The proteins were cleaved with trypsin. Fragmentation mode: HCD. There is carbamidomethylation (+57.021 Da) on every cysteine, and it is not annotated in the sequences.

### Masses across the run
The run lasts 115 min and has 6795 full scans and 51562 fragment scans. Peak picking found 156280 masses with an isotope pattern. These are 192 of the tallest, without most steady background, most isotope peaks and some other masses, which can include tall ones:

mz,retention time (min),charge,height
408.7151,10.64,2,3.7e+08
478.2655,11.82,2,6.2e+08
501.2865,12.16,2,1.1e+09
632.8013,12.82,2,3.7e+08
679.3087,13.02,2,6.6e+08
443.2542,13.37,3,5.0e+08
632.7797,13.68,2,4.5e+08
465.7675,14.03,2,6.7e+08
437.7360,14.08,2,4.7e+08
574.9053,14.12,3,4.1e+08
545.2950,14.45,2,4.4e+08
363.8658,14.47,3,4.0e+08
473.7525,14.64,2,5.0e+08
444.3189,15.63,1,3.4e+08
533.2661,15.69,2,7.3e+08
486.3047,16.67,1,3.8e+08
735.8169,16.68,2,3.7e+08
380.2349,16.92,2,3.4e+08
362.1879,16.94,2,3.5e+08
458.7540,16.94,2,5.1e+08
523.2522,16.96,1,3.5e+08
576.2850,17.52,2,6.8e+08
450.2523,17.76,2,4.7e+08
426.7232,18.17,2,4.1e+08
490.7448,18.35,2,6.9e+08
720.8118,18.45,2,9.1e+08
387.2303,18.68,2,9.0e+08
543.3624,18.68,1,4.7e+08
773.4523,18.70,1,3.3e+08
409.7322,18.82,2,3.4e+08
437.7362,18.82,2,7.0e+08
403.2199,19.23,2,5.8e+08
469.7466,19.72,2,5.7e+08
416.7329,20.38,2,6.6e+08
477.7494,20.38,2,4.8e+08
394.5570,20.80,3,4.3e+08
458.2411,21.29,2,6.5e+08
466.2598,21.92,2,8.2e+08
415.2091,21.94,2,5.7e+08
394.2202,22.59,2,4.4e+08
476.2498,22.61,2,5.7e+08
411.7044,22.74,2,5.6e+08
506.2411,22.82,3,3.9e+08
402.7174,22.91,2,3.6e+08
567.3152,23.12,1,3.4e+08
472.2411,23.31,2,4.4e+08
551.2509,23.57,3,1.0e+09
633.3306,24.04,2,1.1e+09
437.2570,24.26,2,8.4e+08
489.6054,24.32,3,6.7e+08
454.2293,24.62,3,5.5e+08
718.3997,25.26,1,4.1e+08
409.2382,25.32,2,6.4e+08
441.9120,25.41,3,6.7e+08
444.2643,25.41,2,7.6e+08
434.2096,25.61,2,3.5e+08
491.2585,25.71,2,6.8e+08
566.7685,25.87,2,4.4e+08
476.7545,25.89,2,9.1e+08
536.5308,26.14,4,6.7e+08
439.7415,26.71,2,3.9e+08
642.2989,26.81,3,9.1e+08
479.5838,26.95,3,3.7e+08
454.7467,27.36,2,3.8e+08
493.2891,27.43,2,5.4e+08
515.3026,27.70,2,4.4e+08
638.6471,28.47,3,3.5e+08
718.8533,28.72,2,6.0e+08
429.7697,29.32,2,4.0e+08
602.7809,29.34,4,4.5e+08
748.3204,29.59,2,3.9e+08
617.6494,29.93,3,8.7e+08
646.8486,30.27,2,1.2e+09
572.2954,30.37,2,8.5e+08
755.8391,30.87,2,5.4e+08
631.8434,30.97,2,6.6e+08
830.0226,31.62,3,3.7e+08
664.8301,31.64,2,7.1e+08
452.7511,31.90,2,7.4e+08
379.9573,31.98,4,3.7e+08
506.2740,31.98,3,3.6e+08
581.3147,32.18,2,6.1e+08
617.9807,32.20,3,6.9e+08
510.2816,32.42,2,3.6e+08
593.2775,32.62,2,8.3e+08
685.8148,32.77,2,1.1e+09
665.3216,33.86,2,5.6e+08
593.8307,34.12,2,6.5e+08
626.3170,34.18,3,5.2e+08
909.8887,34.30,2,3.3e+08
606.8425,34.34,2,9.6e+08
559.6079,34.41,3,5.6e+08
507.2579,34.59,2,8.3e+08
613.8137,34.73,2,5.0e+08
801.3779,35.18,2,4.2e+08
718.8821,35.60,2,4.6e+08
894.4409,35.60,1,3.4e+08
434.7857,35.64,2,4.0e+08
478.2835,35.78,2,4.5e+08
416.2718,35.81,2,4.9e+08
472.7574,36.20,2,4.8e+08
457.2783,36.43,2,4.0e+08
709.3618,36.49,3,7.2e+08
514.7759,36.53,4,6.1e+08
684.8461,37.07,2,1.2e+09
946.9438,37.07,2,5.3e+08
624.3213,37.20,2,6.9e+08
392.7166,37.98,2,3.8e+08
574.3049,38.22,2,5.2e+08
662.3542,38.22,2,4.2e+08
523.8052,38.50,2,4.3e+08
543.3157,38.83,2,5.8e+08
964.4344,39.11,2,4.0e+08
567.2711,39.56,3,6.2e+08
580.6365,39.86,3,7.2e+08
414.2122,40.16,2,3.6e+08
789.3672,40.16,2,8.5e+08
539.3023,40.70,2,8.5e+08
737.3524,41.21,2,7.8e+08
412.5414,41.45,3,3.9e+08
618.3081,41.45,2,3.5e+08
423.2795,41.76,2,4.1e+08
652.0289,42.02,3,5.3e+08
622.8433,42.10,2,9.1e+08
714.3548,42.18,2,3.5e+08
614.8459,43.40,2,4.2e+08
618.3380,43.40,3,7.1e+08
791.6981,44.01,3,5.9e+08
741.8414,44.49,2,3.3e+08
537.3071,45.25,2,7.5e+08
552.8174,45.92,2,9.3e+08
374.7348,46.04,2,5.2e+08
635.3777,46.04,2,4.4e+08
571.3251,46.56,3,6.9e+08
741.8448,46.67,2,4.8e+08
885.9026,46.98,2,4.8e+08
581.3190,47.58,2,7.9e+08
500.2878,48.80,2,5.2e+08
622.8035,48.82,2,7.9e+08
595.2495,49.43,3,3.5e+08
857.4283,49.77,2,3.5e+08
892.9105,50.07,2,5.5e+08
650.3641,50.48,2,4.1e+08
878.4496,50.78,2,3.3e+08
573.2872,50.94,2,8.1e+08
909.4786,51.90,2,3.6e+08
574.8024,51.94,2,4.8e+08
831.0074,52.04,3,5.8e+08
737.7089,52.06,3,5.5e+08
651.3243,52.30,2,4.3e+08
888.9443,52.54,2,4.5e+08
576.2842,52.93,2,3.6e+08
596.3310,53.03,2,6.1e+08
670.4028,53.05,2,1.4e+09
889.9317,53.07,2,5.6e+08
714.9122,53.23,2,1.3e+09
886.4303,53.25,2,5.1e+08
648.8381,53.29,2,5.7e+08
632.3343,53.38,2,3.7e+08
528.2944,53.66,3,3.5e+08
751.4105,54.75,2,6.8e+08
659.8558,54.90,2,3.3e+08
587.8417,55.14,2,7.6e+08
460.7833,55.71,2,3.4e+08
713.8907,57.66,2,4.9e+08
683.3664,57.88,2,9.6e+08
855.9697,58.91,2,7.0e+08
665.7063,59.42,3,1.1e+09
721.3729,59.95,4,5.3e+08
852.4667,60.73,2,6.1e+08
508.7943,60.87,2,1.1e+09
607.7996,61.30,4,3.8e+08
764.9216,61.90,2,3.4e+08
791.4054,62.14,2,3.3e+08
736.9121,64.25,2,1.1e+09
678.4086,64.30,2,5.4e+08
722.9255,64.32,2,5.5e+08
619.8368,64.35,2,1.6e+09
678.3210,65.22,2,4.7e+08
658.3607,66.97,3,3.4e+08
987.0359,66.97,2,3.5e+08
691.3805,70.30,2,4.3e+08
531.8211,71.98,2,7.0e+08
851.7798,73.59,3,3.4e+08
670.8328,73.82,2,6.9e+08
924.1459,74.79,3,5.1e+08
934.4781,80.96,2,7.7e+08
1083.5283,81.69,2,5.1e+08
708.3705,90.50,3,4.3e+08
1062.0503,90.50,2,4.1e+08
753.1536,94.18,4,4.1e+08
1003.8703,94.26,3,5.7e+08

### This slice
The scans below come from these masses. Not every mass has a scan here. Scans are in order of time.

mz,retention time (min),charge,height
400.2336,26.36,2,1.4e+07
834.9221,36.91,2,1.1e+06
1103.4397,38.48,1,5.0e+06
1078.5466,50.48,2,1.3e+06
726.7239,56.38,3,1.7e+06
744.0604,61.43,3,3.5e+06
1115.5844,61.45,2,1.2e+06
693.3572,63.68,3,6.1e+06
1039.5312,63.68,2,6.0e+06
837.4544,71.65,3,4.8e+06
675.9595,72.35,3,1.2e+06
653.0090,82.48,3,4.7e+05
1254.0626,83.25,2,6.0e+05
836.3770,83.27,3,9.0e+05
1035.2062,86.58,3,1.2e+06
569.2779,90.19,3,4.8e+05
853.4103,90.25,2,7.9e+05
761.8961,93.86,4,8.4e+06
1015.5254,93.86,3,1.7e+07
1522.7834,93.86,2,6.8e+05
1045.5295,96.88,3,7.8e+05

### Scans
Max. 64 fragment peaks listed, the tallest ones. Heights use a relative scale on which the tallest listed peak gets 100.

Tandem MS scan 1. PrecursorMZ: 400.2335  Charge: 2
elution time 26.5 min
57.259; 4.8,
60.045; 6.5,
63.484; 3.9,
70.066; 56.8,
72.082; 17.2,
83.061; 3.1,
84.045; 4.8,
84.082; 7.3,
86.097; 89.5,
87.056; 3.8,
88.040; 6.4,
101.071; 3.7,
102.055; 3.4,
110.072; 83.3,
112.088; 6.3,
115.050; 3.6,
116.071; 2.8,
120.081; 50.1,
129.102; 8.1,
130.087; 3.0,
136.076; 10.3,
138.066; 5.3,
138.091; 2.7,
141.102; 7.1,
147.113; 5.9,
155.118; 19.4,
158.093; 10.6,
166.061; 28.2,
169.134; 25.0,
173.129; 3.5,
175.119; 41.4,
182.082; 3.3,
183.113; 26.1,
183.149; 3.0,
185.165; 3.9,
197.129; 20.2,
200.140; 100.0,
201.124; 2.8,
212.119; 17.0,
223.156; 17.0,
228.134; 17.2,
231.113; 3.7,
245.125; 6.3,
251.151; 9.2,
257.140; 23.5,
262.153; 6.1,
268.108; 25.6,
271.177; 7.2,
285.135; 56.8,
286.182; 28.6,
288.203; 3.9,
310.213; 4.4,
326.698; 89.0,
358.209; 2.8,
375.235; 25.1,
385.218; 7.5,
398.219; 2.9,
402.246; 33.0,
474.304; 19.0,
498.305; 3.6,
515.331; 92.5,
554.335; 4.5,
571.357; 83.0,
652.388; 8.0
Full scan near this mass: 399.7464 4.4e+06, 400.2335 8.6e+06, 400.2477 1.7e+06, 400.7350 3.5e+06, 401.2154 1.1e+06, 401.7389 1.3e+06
Top candidate: HFLVGAR
Confidence: 50%
Lower-ranked matches: FHLVGAR - 5%; other - 45%
The peaks leave doubt about the order of one residue pair.
Ion assignments for the first candidate: 175.119 y1, 402.246 y4, 515.331 y5, 285.135 b2, 398.219 b3, 158.093 y1-17, 385.218 y4-17, 498.305 y5-17, 257.140 a2, 228.134 int. VGA, 72.082 imm V, 86.097 imm L/I, 110.072 imm H, 112.088 imm R-17, 120.081 imm F

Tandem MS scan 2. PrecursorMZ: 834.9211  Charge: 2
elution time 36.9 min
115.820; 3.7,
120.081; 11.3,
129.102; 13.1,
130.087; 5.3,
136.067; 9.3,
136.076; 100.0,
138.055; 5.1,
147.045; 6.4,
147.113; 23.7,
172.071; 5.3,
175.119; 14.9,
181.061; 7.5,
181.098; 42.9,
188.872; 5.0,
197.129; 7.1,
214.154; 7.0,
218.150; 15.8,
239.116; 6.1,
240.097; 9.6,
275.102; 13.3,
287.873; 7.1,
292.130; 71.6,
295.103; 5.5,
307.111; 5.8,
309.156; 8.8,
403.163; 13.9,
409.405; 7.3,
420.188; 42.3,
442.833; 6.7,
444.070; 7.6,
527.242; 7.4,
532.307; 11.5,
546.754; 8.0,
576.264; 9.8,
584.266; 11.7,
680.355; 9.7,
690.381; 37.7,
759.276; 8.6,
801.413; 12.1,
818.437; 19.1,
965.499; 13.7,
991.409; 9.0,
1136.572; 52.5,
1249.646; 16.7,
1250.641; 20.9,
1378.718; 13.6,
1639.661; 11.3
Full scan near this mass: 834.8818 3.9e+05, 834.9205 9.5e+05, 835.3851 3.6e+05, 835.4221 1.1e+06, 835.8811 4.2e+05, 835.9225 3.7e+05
Top candidate: YQQLGNFQGTSNLAK
Confidence: 99%
Ion assignments: 147.113 y1, 218.150 y2, 532.307 y5, 690.381 y7, 818.437 y8, 965.499 y9, 1136.572 y11, 1249.646 y12, 292.130 b2, 420.188 b3, 129.102 y1-18, 130.087 y1-17, 801.413 y8-17, 680.355 y13-18(2+), 275.102 b2-17, 403.163 b3-17, 172.071 int. GN, 120.081 imm F, 136.076 imm Y, 1250.641 y12 iso1

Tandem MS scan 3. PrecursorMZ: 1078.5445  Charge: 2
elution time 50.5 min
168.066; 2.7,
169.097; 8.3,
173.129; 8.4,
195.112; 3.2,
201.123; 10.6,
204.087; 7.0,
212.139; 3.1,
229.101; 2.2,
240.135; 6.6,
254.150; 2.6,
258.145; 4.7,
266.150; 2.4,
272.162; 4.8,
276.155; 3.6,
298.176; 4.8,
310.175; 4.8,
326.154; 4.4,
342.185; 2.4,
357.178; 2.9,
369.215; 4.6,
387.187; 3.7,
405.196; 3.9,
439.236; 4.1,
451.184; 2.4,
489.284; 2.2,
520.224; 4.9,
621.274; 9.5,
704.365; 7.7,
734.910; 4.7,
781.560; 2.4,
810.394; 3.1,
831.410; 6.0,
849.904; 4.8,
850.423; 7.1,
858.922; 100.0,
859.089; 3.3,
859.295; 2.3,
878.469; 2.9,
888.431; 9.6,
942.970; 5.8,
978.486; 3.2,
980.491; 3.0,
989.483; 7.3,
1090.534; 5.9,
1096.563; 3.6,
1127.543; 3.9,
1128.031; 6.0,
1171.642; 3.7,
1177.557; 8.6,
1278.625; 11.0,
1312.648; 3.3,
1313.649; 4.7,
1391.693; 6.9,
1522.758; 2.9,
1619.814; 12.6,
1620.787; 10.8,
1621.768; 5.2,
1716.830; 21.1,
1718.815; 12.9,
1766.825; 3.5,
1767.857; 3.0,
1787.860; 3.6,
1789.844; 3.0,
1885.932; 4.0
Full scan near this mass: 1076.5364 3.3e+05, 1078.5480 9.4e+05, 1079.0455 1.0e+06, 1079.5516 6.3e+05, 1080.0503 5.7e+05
Top candidate: SIAPAPPMLTSTTGPITDEEK
Confidence: 99%
Ion assignments: 276.155 y2, 405.196 y3, 520.224 y4, 621.274 y5, 831.410 y7, 888.431 y8, 989.483 y9, 1090.534 y10, 1177.557 y11, 1278.625 y12, 1391.693 y13, 1522.758 y14, 1619.814 y15, 810.394 y15(2+), 1716.830 y16, 858.922 y16(2+), 1787.860 y17, 942.970 y18(2+), 978.486 y19(2+), 201.123 b2, 272.162 b3, 369.215 b4, 878.469 b9, 258.145 y2-18, 387.187 y3-18, 849.904 y16-18(2+), 850.423 y16-17(2+), 254.150 b3-18, 173.129 a2, 169.097 int. AP, 195.112 int. PP, 229.101 int. PM, 240.135 int. APA, 266.150 int. PAP, 326.154 int. PPM, 342.185 int. PML, 357.178 int. TTGP, 439.236 int. PPML

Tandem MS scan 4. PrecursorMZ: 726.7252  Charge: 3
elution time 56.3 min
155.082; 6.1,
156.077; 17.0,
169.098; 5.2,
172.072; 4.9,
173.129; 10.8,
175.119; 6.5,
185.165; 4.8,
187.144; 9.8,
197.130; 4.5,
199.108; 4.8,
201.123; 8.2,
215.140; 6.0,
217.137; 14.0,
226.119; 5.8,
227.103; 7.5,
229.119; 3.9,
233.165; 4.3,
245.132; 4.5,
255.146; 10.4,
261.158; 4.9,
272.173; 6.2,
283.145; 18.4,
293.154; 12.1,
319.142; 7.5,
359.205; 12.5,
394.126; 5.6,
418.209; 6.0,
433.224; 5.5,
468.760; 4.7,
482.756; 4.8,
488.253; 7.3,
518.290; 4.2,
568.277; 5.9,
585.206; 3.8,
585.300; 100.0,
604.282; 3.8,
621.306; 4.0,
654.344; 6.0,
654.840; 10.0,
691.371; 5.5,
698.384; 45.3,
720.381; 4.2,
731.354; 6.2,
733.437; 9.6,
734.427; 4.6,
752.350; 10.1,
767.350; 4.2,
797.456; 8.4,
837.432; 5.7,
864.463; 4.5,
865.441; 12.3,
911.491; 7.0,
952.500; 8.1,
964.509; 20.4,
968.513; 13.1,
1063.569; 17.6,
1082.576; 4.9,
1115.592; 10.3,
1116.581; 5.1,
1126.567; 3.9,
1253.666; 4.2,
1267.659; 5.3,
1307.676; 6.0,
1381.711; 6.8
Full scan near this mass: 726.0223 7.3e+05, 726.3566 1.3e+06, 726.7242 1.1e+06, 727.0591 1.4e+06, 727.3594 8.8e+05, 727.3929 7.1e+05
Top candidate: MLQNQHLVVFGNVLPESPR
Confidence: 99%
Ion assignments: 175.119 y1, 272.173 y2, 359.205 y3, 488.253 y4, 585.300 y5, 293.154 y5(2+), 698.384 y6, 797.456 y7, 911.491 y8, 968.513 y9, 1115.592 y10, 245.132 b2, 752.350 b6, 865.441 b7, 433.224 b7(2+), 964.509 b8, 482.756 b8(2+), 1063.569 b9, 1267.659 b11, 1381.711 b12, 255.146 y2-17, 568.277 y5-17, 837.432 b15-17(2+), 217.137 a2, 172.072 int. GN, 199.108 int. PE-28, 227.103 int. PE, 319.142 int. FGN, 418.209 int. VFGN

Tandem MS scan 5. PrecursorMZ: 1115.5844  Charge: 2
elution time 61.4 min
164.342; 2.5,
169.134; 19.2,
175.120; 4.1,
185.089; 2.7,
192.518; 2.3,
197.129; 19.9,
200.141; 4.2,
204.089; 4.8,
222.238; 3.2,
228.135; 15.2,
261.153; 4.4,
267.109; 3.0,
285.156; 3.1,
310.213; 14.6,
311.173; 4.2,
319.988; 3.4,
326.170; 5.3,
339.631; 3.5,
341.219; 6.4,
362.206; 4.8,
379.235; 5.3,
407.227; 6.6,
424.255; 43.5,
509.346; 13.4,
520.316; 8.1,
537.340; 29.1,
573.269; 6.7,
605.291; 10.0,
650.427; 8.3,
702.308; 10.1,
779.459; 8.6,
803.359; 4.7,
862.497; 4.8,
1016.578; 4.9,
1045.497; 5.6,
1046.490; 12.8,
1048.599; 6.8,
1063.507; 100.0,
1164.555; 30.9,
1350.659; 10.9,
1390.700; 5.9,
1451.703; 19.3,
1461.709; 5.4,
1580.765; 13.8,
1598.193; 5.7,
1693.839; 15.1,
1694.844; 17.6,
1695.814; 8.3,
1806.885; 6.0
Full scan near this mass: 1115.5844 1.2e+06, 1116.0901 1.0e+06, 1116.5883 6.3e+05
Top candidate: PVLNILETSVTPPTYNETNK
Confidence: 99%
Ion assignments: 261.153 y2, 362.206 y3, 605.291 y5, 1063.507 y9, 1164.555 y10, 1350.659 y12, 1451.703 y13, 1580.765 y14, 1693.839 y15, 197.129 b2, 310.213 b3, 424.255 b4, 537.340 b5, 650.427 b6, 779.459 b7, 1045.497 y9-18, 1046.490 y9-17, 407.227 b4-17, 520.316 b5-17, 862.497 b8-18, 1048.599 b10-18, 169.134 a2, 509.346 a5, 200.141 int. LN-28, 228.135 int. LN, 341.219 int. LNI, 573.269 int. PPTYN, 702.308 int. PPTYNE, 1694.844 y15 iso1

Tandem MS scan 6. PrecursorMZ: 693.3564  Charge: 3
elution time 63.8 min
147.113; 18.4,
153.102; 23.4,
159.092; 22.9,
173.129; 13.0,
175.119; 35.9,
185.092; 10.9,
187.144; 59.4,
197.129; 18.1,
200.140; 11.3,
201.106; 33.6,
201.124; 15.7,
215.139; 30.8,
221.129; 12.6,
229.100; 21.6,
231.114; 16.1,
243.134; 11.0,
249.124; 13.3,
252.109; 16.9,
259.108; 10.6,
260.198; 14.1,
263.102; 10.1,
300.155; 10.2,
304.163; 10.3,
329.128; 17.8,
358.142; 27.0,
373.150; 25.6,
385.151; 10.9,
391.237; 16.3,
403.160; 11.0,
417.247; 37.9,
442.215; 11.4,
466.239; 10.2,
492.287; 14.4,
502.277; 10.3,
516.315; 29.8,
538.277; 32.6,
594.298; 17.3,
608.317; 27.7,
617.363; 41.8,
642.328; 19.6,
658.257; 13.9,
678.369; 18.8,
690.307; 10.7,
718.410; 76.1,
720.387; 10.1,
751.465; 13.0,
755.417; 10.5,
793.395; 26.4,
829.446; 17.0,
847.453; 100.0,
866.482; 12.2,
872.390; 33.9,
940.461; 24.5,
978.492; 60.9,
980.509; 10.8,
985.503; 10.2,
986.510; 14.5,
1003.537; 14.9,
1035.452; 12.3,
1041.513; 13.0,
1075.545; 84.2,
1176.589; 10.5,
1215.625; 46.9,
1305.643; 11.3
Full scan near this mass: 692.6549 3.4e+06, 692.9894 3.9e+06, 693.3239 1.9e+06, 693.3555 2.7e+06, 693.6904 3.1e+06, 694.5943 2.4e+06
Top candidate: LTVNMTIETPMETTVLER
Confidence: 99%
Ion assignments: 175.119 y1, 304.163 y2, 417.247 y3, 516.315 y4, 617.363 y5, 718.410 y6, 847.453 y7, 978.492 y8, 1075.545 y9, 538.277 y9(2+), 1176.589 y10, 1305.643 y11, 215.139 b2, 829.446 y7-18, 197.129 b2-18, 642.328 b6-18, 755.417 b7-18, 985.503 b9-18, 187.144 a2, 173.129 int. TV-28, 201.106 int. PM-28, 201.124 int. TV, 229.100 int. PM, 243.134 int. IE, 358.142 int. PME

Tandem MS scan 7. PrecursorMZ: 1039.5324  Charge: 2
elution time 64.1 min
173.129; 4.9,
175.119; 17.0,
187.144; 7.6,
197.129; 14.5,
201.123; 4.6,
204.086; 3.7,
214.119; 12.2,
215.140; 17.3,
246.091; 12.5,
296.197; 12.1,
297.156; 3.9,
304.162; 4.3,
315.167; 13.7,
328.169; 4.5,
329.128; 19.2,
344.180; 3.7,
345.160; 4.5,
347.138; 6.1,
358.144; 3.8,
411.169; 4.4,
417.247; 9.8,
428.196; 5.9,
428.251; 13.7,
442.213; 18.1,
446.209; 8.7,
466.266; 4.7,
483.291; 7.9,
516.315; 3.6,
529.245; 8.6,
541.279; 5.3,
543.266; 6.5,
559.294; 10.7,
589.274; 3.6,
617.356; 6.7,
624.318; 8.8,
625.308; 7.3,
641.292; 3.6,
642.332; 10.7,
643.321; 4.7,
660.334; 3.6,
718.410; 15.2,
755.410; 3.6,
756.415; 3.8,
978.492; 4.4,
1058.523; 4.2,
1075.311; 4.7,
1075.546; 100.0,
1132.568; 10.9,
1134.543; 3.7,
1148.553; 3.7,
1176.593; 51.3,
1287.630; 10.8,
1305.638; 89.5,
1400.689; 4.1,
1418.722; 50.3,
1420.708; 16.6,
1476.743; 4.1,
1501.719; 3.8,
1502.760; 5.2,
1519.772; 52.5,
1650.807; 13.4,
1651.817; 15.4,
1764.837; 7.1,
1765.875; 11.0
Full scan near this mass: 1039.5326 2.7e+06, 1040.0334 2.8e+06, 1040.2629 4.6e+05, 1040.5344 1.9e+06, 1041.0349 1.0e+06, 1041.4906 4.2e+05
The same neutral mass as scan 6, at another charge and at about the same time. Recurring here: that scan's y2, y3, y4, y6, y8, y9, y10 and y11.
Top candidate: LTVNMTIETPMETTVLER
Confidence: 99%
Ion assignments: 175.119 y1, 304.162 y2, 417.247 y3, 516.315 y4, 718.410 y6, 978.492 y8, 1075.546 y9, 1176.593 y10, 1305.638 y11, 1418.722 y12, 1519.772 y13, 1650.807 y14, 1764.837 y15, 215.140 b2, 428.251 b4, 559.294 b5, 660.334 b6, 1058.523 y9-17, 1287.630 y11-18, 197.129 b2-18, 296.197 b3-18, 541.279 b5-18, 642.332 b6-18, 755.410 b7-18, 187.144 a2, 173.129 int. TV-28, 201.123 int. TV, 214.119 int. VN, 246.091 int. NM, 297.156 int. TVN-18, 315.167 int. TVN, 329.128 int. NMT-18, 344.180 int. TIE, 345.160 int. VNM, 347.138 int. NMT, 358.144 int. PME, 446.209 int. TVNM, 1651.817 y14 iso1

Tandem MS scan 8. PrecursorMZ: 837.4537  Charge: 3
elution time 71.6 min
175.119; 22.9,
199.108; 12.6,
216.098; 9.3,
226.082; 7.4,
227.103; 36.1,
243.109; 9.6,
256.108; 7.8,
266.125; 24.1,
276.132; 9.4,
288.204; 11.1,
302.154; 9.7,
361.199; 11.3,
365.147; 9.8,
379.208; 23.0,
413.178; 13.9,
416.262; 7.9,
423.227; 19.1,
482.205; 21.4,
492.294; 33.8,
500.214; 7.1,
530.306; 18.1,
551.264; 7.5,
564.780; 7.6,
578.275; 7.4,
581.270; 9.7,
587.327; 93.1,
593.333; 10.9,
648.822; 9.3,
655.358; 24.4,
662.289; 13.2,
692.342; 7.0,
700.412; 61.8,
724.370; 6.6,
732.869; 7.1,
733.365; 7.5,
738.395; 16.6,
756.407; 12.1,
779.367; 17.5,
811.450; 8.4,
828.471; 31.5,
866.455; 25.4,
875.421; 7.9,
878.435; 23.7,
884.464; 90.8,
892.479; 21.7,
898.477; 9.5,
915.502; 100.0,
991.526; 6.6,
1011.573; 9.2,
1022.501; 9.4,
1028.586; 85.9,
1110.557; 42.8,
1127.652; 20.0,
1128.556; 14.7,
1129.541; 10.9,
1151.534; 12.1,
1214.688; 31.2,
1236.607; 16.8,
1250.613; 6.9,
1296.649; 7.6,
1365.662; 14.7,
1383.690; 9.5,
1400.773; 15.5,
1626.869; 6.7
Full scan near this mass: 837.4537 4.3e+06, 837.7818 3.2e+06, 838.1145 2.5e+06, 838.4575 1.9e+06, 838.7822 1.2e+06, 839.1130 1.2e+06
Top candidate: HQIIYTQPEWSVLSQIGNQLR
Confidence: 90%
Ion assignments: 175.119 y1, 288.204 y2, 416.262 y3, 530.306 y4, 587.327 y5, 700.412 y6, 828.471 y7, 915.502 y8, 1028.586 y9, 1127.652 y10, 1214.688 y11, 1400.773 y12, 1626.869 y14, 266.125 b2, 379.208 b3, 492.294 b4, 655.358 b5, 756.407 b6, 884.464 b7, 1110.557 b9, 1296.649 b10, 648.822 b10(2+), 692.342 b11(2+), 811.450 y7-17, 898.477 y8-17, 361.199 b3-18, 738.395 b6-18, 866.455 b7-18, 1365.662 b11-18, 732.869 b12-18(2+), 733.365 b12-17(2+), 199.108 int. PE-28, 216.098 int. SQ, 227.103 int. PE, 243.109 int. NQ, 500.214 int. PEWS

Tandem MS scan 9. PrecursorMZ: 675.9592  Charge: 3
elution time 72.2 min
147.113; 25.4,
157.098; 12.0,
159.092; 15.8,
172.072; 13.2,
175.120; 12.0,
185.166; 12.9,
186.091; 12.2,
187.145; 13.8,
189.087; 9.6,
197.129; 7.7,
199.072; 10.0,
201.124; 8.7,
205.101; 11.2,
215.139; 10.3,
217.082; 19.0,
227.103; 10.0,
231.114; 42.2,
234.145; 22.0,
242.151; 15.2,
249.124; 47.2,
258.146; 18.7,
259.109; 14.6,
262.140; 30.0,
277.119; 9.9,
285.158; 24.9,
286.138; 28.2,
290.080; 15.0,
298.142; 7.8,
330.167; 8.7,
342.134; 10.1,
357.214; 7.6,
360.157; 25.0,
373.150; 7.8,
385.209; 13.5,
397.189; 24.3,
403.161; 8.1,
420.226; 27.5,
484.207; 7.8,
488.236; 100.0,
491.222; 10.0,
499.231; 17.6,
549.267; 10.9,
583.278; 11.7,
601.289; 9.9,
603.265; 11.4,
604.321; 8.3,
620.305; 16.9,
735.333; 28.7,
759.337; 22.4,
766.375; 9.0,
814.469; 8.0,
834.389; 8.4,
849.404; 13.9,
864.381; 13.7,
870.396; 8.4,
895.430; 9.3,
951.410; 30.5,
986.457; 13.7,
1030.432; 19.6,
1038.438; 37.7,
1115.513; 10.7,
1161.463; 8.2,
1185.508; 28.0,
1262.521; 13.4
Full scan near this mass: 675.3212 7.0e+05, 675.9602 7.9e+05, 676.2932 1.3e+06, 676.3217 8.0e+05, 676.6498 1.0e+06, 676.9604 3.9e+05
Top candidate: EFTMCEIEHFVDPEDK
Confidence: 99%
Ion assignments: 147.113 y1, 262.140 y2, 488.236 y4, 603.265 y5, 849.404 y7, 986.457 y8, 1115.513 y9, 759.337 y12(2+), 277.119 b2, 259.109 b2-18, 360.157 b3-18, 249.124 a2, 499.231 int. HFVD
Further peaks fit a co-eluting peptide: NGLVSEIQFSSEDAEWSK/3 at m/z 675.98, with 172.072 b2, 234.145 y2, 285.158 b3, 420.226 y3, 549.267 y4, 620.305 y5, 735.333 y6, 864.381 y7, 951.410 y8, 1038.438 y9, 1185.508 y10

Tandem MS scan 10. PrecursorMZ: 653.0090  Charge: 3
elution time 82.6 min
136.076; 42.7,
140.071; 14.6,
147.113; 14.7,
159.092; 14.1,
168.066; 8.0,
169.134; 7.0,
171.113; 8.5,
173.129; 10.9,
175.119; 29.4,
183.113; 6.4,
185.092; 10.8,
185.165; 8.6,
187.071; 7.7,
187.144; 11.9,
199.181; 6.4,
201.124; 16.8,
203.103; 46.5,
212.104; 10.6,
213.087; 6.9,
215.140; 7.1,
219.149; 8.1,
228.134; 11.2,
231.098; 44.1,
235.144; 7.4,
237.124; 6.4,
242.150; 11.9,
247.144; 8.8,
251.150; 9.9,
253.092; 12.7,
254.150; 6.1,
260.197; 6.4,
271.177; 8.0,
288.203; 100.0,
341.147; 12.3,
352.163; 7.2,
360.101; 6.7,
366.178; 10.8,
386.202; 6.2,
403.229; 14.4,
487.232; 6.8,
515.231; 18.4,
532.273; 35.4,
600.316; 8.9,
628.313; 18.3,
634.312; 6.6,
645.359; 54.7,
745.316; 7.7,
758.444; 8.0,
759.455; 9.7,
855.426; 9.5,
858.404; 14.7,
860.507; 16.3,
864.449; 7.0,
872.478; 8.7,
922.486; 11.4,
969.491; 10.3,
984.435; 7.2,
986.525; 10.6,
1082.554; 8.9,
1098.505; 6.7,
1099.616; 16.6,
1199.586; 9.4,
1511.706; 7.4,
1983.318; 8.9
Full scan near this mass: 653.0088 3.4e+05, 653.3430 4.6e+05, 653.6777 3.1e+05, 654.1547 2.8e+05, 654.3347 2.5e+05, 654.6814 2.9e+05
Top candidate: TEYVDHILNNLLEDIR
Confidence: 99%
Ion assignments: 175.119 y1, 288.203 y2, 403.229 y3, 532.273 y4, 645.359 y5, 758.444 y6, 872.478 y7, 986.525 y8, 1099.616 y9, 231.098 b2, 745.316 b6, 858.404 b7, 1199.586 b10, 271.177 y2-17, 386.202 y3-17, 969.491 y8-17, 213.087 b2-18, 203.103 a2, 228.134 int. LN, 251.150 int. HI, 253.092 int. DH, 352.163 int. VDH, 366.178 int. DHI, 136.076 imm Y

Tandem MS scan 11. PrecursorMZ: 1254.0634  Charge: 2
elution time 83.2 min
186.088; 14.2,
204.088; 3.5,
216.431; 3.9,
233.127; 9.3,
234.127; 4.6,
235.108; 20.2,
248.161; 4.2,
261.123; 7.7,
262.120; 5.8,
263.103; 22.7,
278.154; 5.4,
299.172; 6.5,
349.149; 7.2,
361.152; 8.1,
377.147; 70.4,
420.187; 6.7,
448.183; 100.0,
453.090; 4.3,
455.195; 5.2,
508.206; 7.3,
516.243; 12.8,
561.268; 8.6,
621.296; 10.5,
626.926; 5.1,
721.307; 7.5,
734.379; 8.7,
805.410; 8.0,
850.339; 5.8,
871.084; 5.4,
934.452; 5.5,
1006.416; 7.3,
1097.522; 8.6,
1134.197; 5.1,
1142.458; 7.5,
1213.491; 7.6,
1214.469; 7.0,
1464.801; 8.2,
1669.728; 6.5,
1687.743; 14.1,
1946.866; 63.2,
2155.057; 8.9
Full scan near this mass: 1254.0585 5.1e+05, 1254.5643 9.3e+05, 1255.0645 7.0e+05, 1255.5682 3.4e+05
Top candidate: DFNAIPYTETEEYEALLDDMK
Confidence: 99%
Ion assignments: 278.154 y2, 508.206 y4, 621.296 y5, 734.379 y6, 805.410 y7, 934.452 y8, 1097.522 y9, 1946.866 y16, 263.103 b2, 377.147 b3, 448.183 b4, 561.268 b5, 1669.728 y14-17, 235.108 a2, 349.149 a3, 420.187 a4, 186.088 int. NA, 233.127 int. PY-28, 261.123 int. PY, 262.120 int. FN, 299.172 int. NAI, 721.307 int. PYTETE

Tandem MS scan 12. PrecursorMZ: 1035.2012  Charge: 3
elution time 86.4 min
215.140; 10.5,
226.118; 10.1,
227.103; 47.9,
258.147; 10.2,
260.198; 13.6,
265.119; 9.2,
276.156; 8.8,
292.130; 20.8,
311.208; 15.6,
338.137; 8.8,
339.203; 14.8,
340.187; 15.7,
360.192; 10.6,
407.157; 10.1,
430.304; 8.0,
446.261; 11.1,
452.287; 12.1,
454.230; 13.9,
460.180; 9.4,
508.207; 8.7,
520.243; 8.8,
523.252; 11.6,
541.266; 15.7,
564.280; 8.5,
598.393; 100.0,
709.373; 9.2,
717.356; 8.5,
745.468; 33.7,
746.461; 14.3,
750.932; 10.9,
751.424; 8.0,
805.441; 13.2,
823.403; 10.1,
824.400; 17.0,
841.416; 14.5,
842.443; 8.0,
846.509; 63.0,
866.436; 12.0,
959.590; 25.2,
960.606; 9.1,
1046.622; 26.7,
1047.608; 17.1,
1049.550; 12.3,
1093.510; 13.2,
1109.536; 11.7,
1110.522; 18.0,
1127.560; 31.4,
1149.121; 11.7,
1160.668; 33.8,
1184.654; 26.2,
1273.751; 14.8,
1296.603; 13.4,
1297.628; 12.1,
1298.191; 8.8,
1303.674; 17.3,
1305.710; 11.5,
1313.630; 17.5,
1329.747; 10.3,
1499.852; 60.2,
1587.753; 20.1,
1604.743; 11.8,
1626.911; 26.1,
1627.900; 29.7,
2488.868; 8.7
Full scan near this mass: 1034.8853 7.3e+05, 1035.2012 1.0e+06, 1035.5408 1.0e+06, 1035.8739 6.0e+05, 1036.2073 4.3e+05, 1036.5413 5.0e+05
Top candidate: TGFNGPPGITNAWYQPELNSITFPAGILK
Confidence: 99%
Ion assignments: 260.198 y2, 430.304 y4, 598.393 y6, 745.468 y7, 846.509 y8, 959.590 y9, 1046.622 y10, 1160.668 y11, 1273.751 y12, 1499.852 y14, 1627.900 y15, 841.416 b9, 1127.560 b12, 1313.630 b13, 1604.743 b15, 805.441 y15-18(2+), 460.180 b5-17, 823.403 b9-18, 824.400 b9-17, 1109.536 b12-18, 1110.522 b12-17, 1296.603 b13-17, 215.140 int. IT, 226.118 int. QP, 227.103 int. PE, 292.130 int. YQ, 339.203 int. PAGI, 340.187 int. PEL, 452.287 int. PAGIL, 454.230 int. PELN, 541.266 int. PELNS

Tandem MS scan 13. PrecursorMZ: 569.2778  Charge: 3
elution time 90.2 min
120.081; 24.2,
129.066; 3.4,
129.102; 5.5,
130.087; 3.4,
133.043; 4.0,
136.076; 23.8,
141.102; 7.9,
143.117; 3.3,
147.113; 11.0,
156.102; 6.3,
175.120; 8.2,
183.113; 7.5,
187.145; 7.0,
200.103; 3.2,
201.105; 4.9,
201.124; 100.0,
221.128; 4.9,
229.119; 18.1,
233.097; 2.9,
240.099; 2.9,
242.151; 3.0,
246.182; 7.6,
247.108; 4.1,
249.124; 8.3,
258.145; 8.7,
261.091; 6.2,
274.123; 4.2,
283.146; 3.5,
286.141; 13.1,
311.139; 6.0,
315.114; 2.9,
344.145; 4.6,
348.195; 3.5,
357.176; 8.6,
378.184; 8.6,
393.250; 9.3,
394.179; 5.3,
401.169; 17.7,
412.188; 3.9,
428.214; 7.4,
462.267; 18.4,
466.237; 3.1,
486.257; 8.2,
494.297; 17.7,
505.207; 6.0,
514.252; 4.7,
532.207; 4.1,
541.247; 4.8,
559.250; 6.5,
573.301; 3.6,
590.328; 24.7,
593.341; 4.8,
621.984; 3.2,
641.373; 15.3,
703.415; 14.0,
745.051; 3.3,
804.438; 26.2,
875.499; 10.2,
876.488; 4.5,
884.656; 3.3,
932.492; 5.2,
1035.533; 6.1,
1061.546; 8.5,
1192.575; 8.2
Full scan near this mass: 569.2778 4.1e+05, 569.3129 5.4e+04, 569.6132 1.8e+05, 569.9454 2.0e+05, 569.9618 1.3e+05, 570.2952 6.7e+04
Top candidate: DIDGIMEQYFTFVK
Confidence: 99%
Ion assignments: 147.113 y1, 246.182 y2, 393.250 y3, 494.297 y4, 641.373 y5, 804.438 y6, 932.492 y7, 1061.546 y8, 1192.575 y9, 229.119 b2, 344.145 b3, 401.169 b4, 514.252 b5, 129.102 y1-18, 130.087 y1-17, 201.124 a2, 486.257 a5, 221.128 int. FT-28, 233.097 int. ME-28, 249.124 int. FT, 261.091 int. ME, 283.146 int. YF-28, 286.141 int. IDG, 311.139 int. YF, 348.195 int. TFV, 394.179 int. YFT-18, 412.188 int. YFT, 120.081 imm F, 136.076 imm Y

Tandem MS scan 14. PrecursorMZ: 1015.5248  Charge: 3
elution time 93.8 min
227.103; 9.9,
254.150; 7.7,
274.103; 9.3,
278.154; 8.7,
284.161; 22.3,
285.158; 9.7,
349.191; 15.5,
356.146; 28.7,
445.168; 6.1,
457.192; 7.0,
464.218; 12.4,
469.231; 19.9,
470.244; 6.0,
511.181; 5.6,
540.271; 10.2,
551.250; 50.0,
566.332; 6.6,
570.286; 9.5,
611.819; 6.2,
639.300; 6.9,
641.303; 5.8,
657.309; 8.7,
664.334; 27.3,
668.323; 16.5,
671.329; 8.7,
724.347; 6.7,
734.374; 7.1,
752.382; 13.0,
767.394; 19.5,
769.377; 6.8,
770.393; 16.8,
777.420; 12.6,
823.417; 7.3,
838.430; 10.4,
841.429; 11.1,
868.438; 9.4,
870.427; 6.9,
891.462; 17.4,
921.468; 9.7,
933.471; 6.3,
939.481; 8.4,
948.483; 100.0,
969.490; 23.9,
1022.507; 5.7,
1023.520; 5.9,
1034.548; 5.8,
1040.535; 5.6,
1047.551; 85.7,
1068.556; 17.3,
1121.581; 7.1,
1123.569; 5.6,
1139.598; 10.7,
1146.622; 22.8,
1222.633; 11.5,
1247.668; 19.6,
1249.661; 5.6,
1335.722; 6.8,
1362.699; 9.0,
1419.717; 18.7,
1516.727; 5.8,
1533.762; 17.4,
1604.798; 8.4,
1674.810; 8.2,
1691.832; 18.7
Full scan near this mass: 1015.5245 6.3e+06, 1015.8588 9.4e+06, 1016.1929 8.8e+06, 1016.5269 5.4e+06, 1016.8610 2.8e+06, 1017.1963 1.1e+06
Top candidate: VTTPEEIAQVATISANGDTVVGNLISDAMK
Confidence: 99%
Ion assignments: 278.154 y2, 349.191 y3, 464.218 y4, 551.250 y5, 664.334 y6, 777.420 y7, 891.462 y8, 948.483 y9, 1047.551 y10, 1146.622 y11, 1247.668 y12, 1362.699 y13, 1419.717 y14, 1533.762 y15, 1604.798 y16, 1691.832 y17, 657.309 b6, 770.393 b7, 841.429 b8, 969.490 b9, 1068.556 b10, 1139.598 b11, 1516.727 y15-17, 1674.810 y17-17, 284.161 b3-18, 639.300 b6-18, 752.382 b7-18, 823.417 b8-18, 1121.581 b11-18, 1222.633 b12-18, 1335.722 b13-18, 227.103 int. PE, 274.103 int. GDT, 285.158 int. GNL, 356.146 int. PEE, 457.192 int. TPEE, 469.231 int. PEEI, 540.271 int. PEEIA, 668.323 int. PEEIAQ

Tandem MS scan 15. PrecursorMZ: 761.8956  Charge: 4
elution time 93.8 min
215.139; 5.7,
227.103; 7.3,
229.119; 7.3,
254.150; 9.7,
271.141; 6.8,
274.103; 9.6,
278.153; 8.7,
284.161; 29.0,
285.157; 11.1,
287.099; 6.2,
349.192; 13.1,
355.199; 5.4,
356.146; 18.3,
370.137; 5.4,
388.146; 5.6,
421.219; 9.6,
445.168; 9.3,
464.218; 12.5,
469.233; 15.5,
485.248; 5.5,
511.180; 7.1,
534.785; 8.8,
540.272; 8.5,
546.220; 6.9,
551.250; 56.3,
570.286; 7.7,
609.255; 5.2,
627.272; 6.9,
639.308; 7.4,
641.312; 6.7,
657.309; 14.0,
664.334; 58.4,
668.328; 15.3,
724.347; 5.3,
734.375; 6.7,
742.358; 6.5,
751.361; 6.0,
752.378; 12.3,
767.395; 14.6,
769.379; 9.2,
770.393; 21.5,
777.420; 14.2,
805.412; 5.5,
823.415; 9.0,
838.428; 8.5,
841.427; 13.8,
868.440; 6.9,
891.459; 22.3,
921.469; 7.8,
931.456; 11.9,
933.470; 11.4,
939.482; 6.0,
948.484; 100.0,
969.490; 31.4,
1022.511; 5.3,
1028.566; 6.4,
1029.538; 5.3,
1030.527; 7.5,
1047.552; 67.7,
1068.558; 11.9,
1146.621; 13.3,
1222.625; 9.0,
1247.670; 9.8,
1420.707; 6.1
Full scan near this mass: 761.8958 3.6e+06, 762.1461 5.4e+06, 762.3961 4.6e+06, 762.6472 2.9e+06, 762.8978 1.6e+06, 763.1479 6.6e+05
Same neutral mass as scan 14, at another charge and at about the same time. Recurring here: that scan's y5, y6, y7, y8, y9, y10, y11 and y12.
Top candidate: VTTPEEIAQVATISANGDTVVGNLISDAMK
Confidence: 99%
Ion assignments: 278.153 y2, 349.192 y3, 464.218 y4, 551.250 y5, 664.334 y6, 777.420 y7, 891.459 y8, 948.484 y9, 1047.552 y10, 1146.621 y11, 1247.670 y12, 657.309 b6, 770.393 b7, 841.427 b8, 969.490 b9, 1068.558 b10, 931.456 y9-17, 1029.538 y10-18, 1030.527 y10-17, 284.161 b3-18, 752.378 b7-18, 823.415 b8-18, 1222.625 b12-18, 215.139 int. TI, 227.103 int. PE, 271.141 int. VGN, 274.103 int. GDT, 285.157 int. GNL, 287.099 int. NGD, 356.146 int. PEE, 388.146 int. NGDT, 469.233 int. PEEI, 668.328 int. PEEIAQ

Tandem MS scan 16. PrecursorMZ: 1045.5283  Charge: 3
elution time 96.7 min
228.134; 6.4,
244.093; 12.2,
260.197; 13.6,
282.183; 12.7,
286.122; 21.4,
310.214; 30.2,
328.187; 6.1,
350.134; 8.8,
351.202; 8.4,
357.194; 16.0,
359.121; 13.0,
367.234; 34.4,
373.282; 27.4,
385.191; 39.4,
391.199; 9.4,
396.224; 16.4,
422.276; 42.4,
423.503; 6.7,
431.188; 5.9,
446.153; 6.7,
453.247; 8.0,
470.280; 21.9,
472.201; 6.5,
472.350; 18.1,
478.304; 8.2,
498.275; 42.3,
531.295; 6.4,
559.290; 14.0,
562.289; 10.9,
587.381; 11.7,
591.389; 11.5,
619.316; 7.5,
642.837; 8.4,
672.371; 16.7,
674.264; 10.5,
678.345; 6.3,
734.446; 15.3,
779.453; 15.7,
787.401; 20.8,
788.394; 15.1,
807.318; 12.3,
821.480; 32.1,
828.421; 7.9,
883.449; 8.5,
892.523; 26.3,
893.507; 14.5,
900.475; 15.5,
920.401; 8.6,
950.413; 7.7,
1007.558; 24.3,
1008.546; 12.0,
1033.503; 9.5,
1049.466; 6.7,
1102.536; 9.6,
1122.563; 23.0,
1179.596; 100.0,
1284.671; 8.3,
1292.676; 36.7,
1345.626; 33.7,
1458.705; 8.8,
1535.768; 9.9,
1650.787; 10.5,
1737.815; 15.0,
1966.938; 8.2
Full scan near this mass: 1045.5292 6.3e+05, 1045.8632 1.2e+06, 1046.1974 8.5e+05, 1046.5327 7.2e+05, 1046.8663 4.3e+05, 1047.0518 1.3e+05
Top candidate: GMPVLPALNYLDLSDNELGDDASFDVLIK
Confidence: 99%
Ion assignments: 260.197 y2, 373.282 y3, 472.350 y4, 587.381 y5, 734.446 y6, 821.480 y7, 892.523 y8, 1007.558 y9, 1122.563 y10, 1179.596 y11, 1292.676 y12, 1535.768 y14, 1650.787 y15, 1737.815 y16, 286.122 b3, 385.191 b4, 498.275 b5, 779.453 b8, 893.507 b9, 1284.671 b12, 357.194 a4, 470.280 a5, 228.134 int. LN, 244.093 int. NE, 282.183 int. LPA, 310.214 int. PVL, 328.187 int. DVL, 350.134 int. SFD, 359.121 int. DNE, 391.199 int. LNY, 396.224 int. PALN, 446.153 int. SDNE, 472.201 int. DNEL, 478.304 int. PVLPA, 559.290 int. PALNY, 591.389 int. PVLPAL, 672.371 int. PALNYL

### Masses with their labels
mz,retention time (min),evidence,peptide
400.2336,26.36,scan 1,HFLVGAR (uncertain)
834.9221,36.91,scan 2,YQQLGNFQGTSNLAK
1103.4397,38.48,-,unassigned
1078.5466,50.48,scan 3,SIAPAPPMLTSTTGPITDEEK
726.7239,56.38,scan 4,MLQNQHLVVFGNVLPESPR
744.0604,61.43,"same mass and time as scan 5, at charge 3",PVLNILETSVTPPTYNETNK
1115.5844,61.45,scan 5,PVLNILETSVTPPTYNETNK
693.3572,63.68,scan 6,LTVNMTIETPMETTVLER
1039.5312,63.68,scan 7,LTVNMTIETPMETTVLER
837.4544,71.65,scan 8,HQIIYTQPEWSVLSQIGNQLR
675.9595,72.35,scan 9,EFTMCEIEHFVDPEDK
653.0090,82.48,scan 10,TEYVDHILNNLLEDIR
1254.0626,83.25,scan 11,DFNAIPYTETEEYEALLDDMK
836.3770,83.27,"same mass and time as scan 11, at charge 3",DFNAIPYTETEEYEALLDDMK
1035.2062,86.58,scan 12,TGFNGPPGITNAWYQPELNSITFPAGILK
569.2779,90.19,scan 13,DIDGIMEQYFTFVK
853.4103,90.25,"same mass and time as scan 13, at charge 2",DIDGIMEQYFTFVK
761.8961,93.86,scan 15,VTTPEEIAQVATISANGDTVVGNLISDAMK
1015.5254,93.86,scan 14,VTTPEEIAQVATISANGDTVVGNLISDAMK
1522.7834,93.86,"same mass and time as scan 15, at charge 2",VTTPEEIAQVATISANGDTVVGNLISDAMK
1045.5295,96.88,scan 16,GMPVLPALNYLDLSDNELGDDASFDVLIK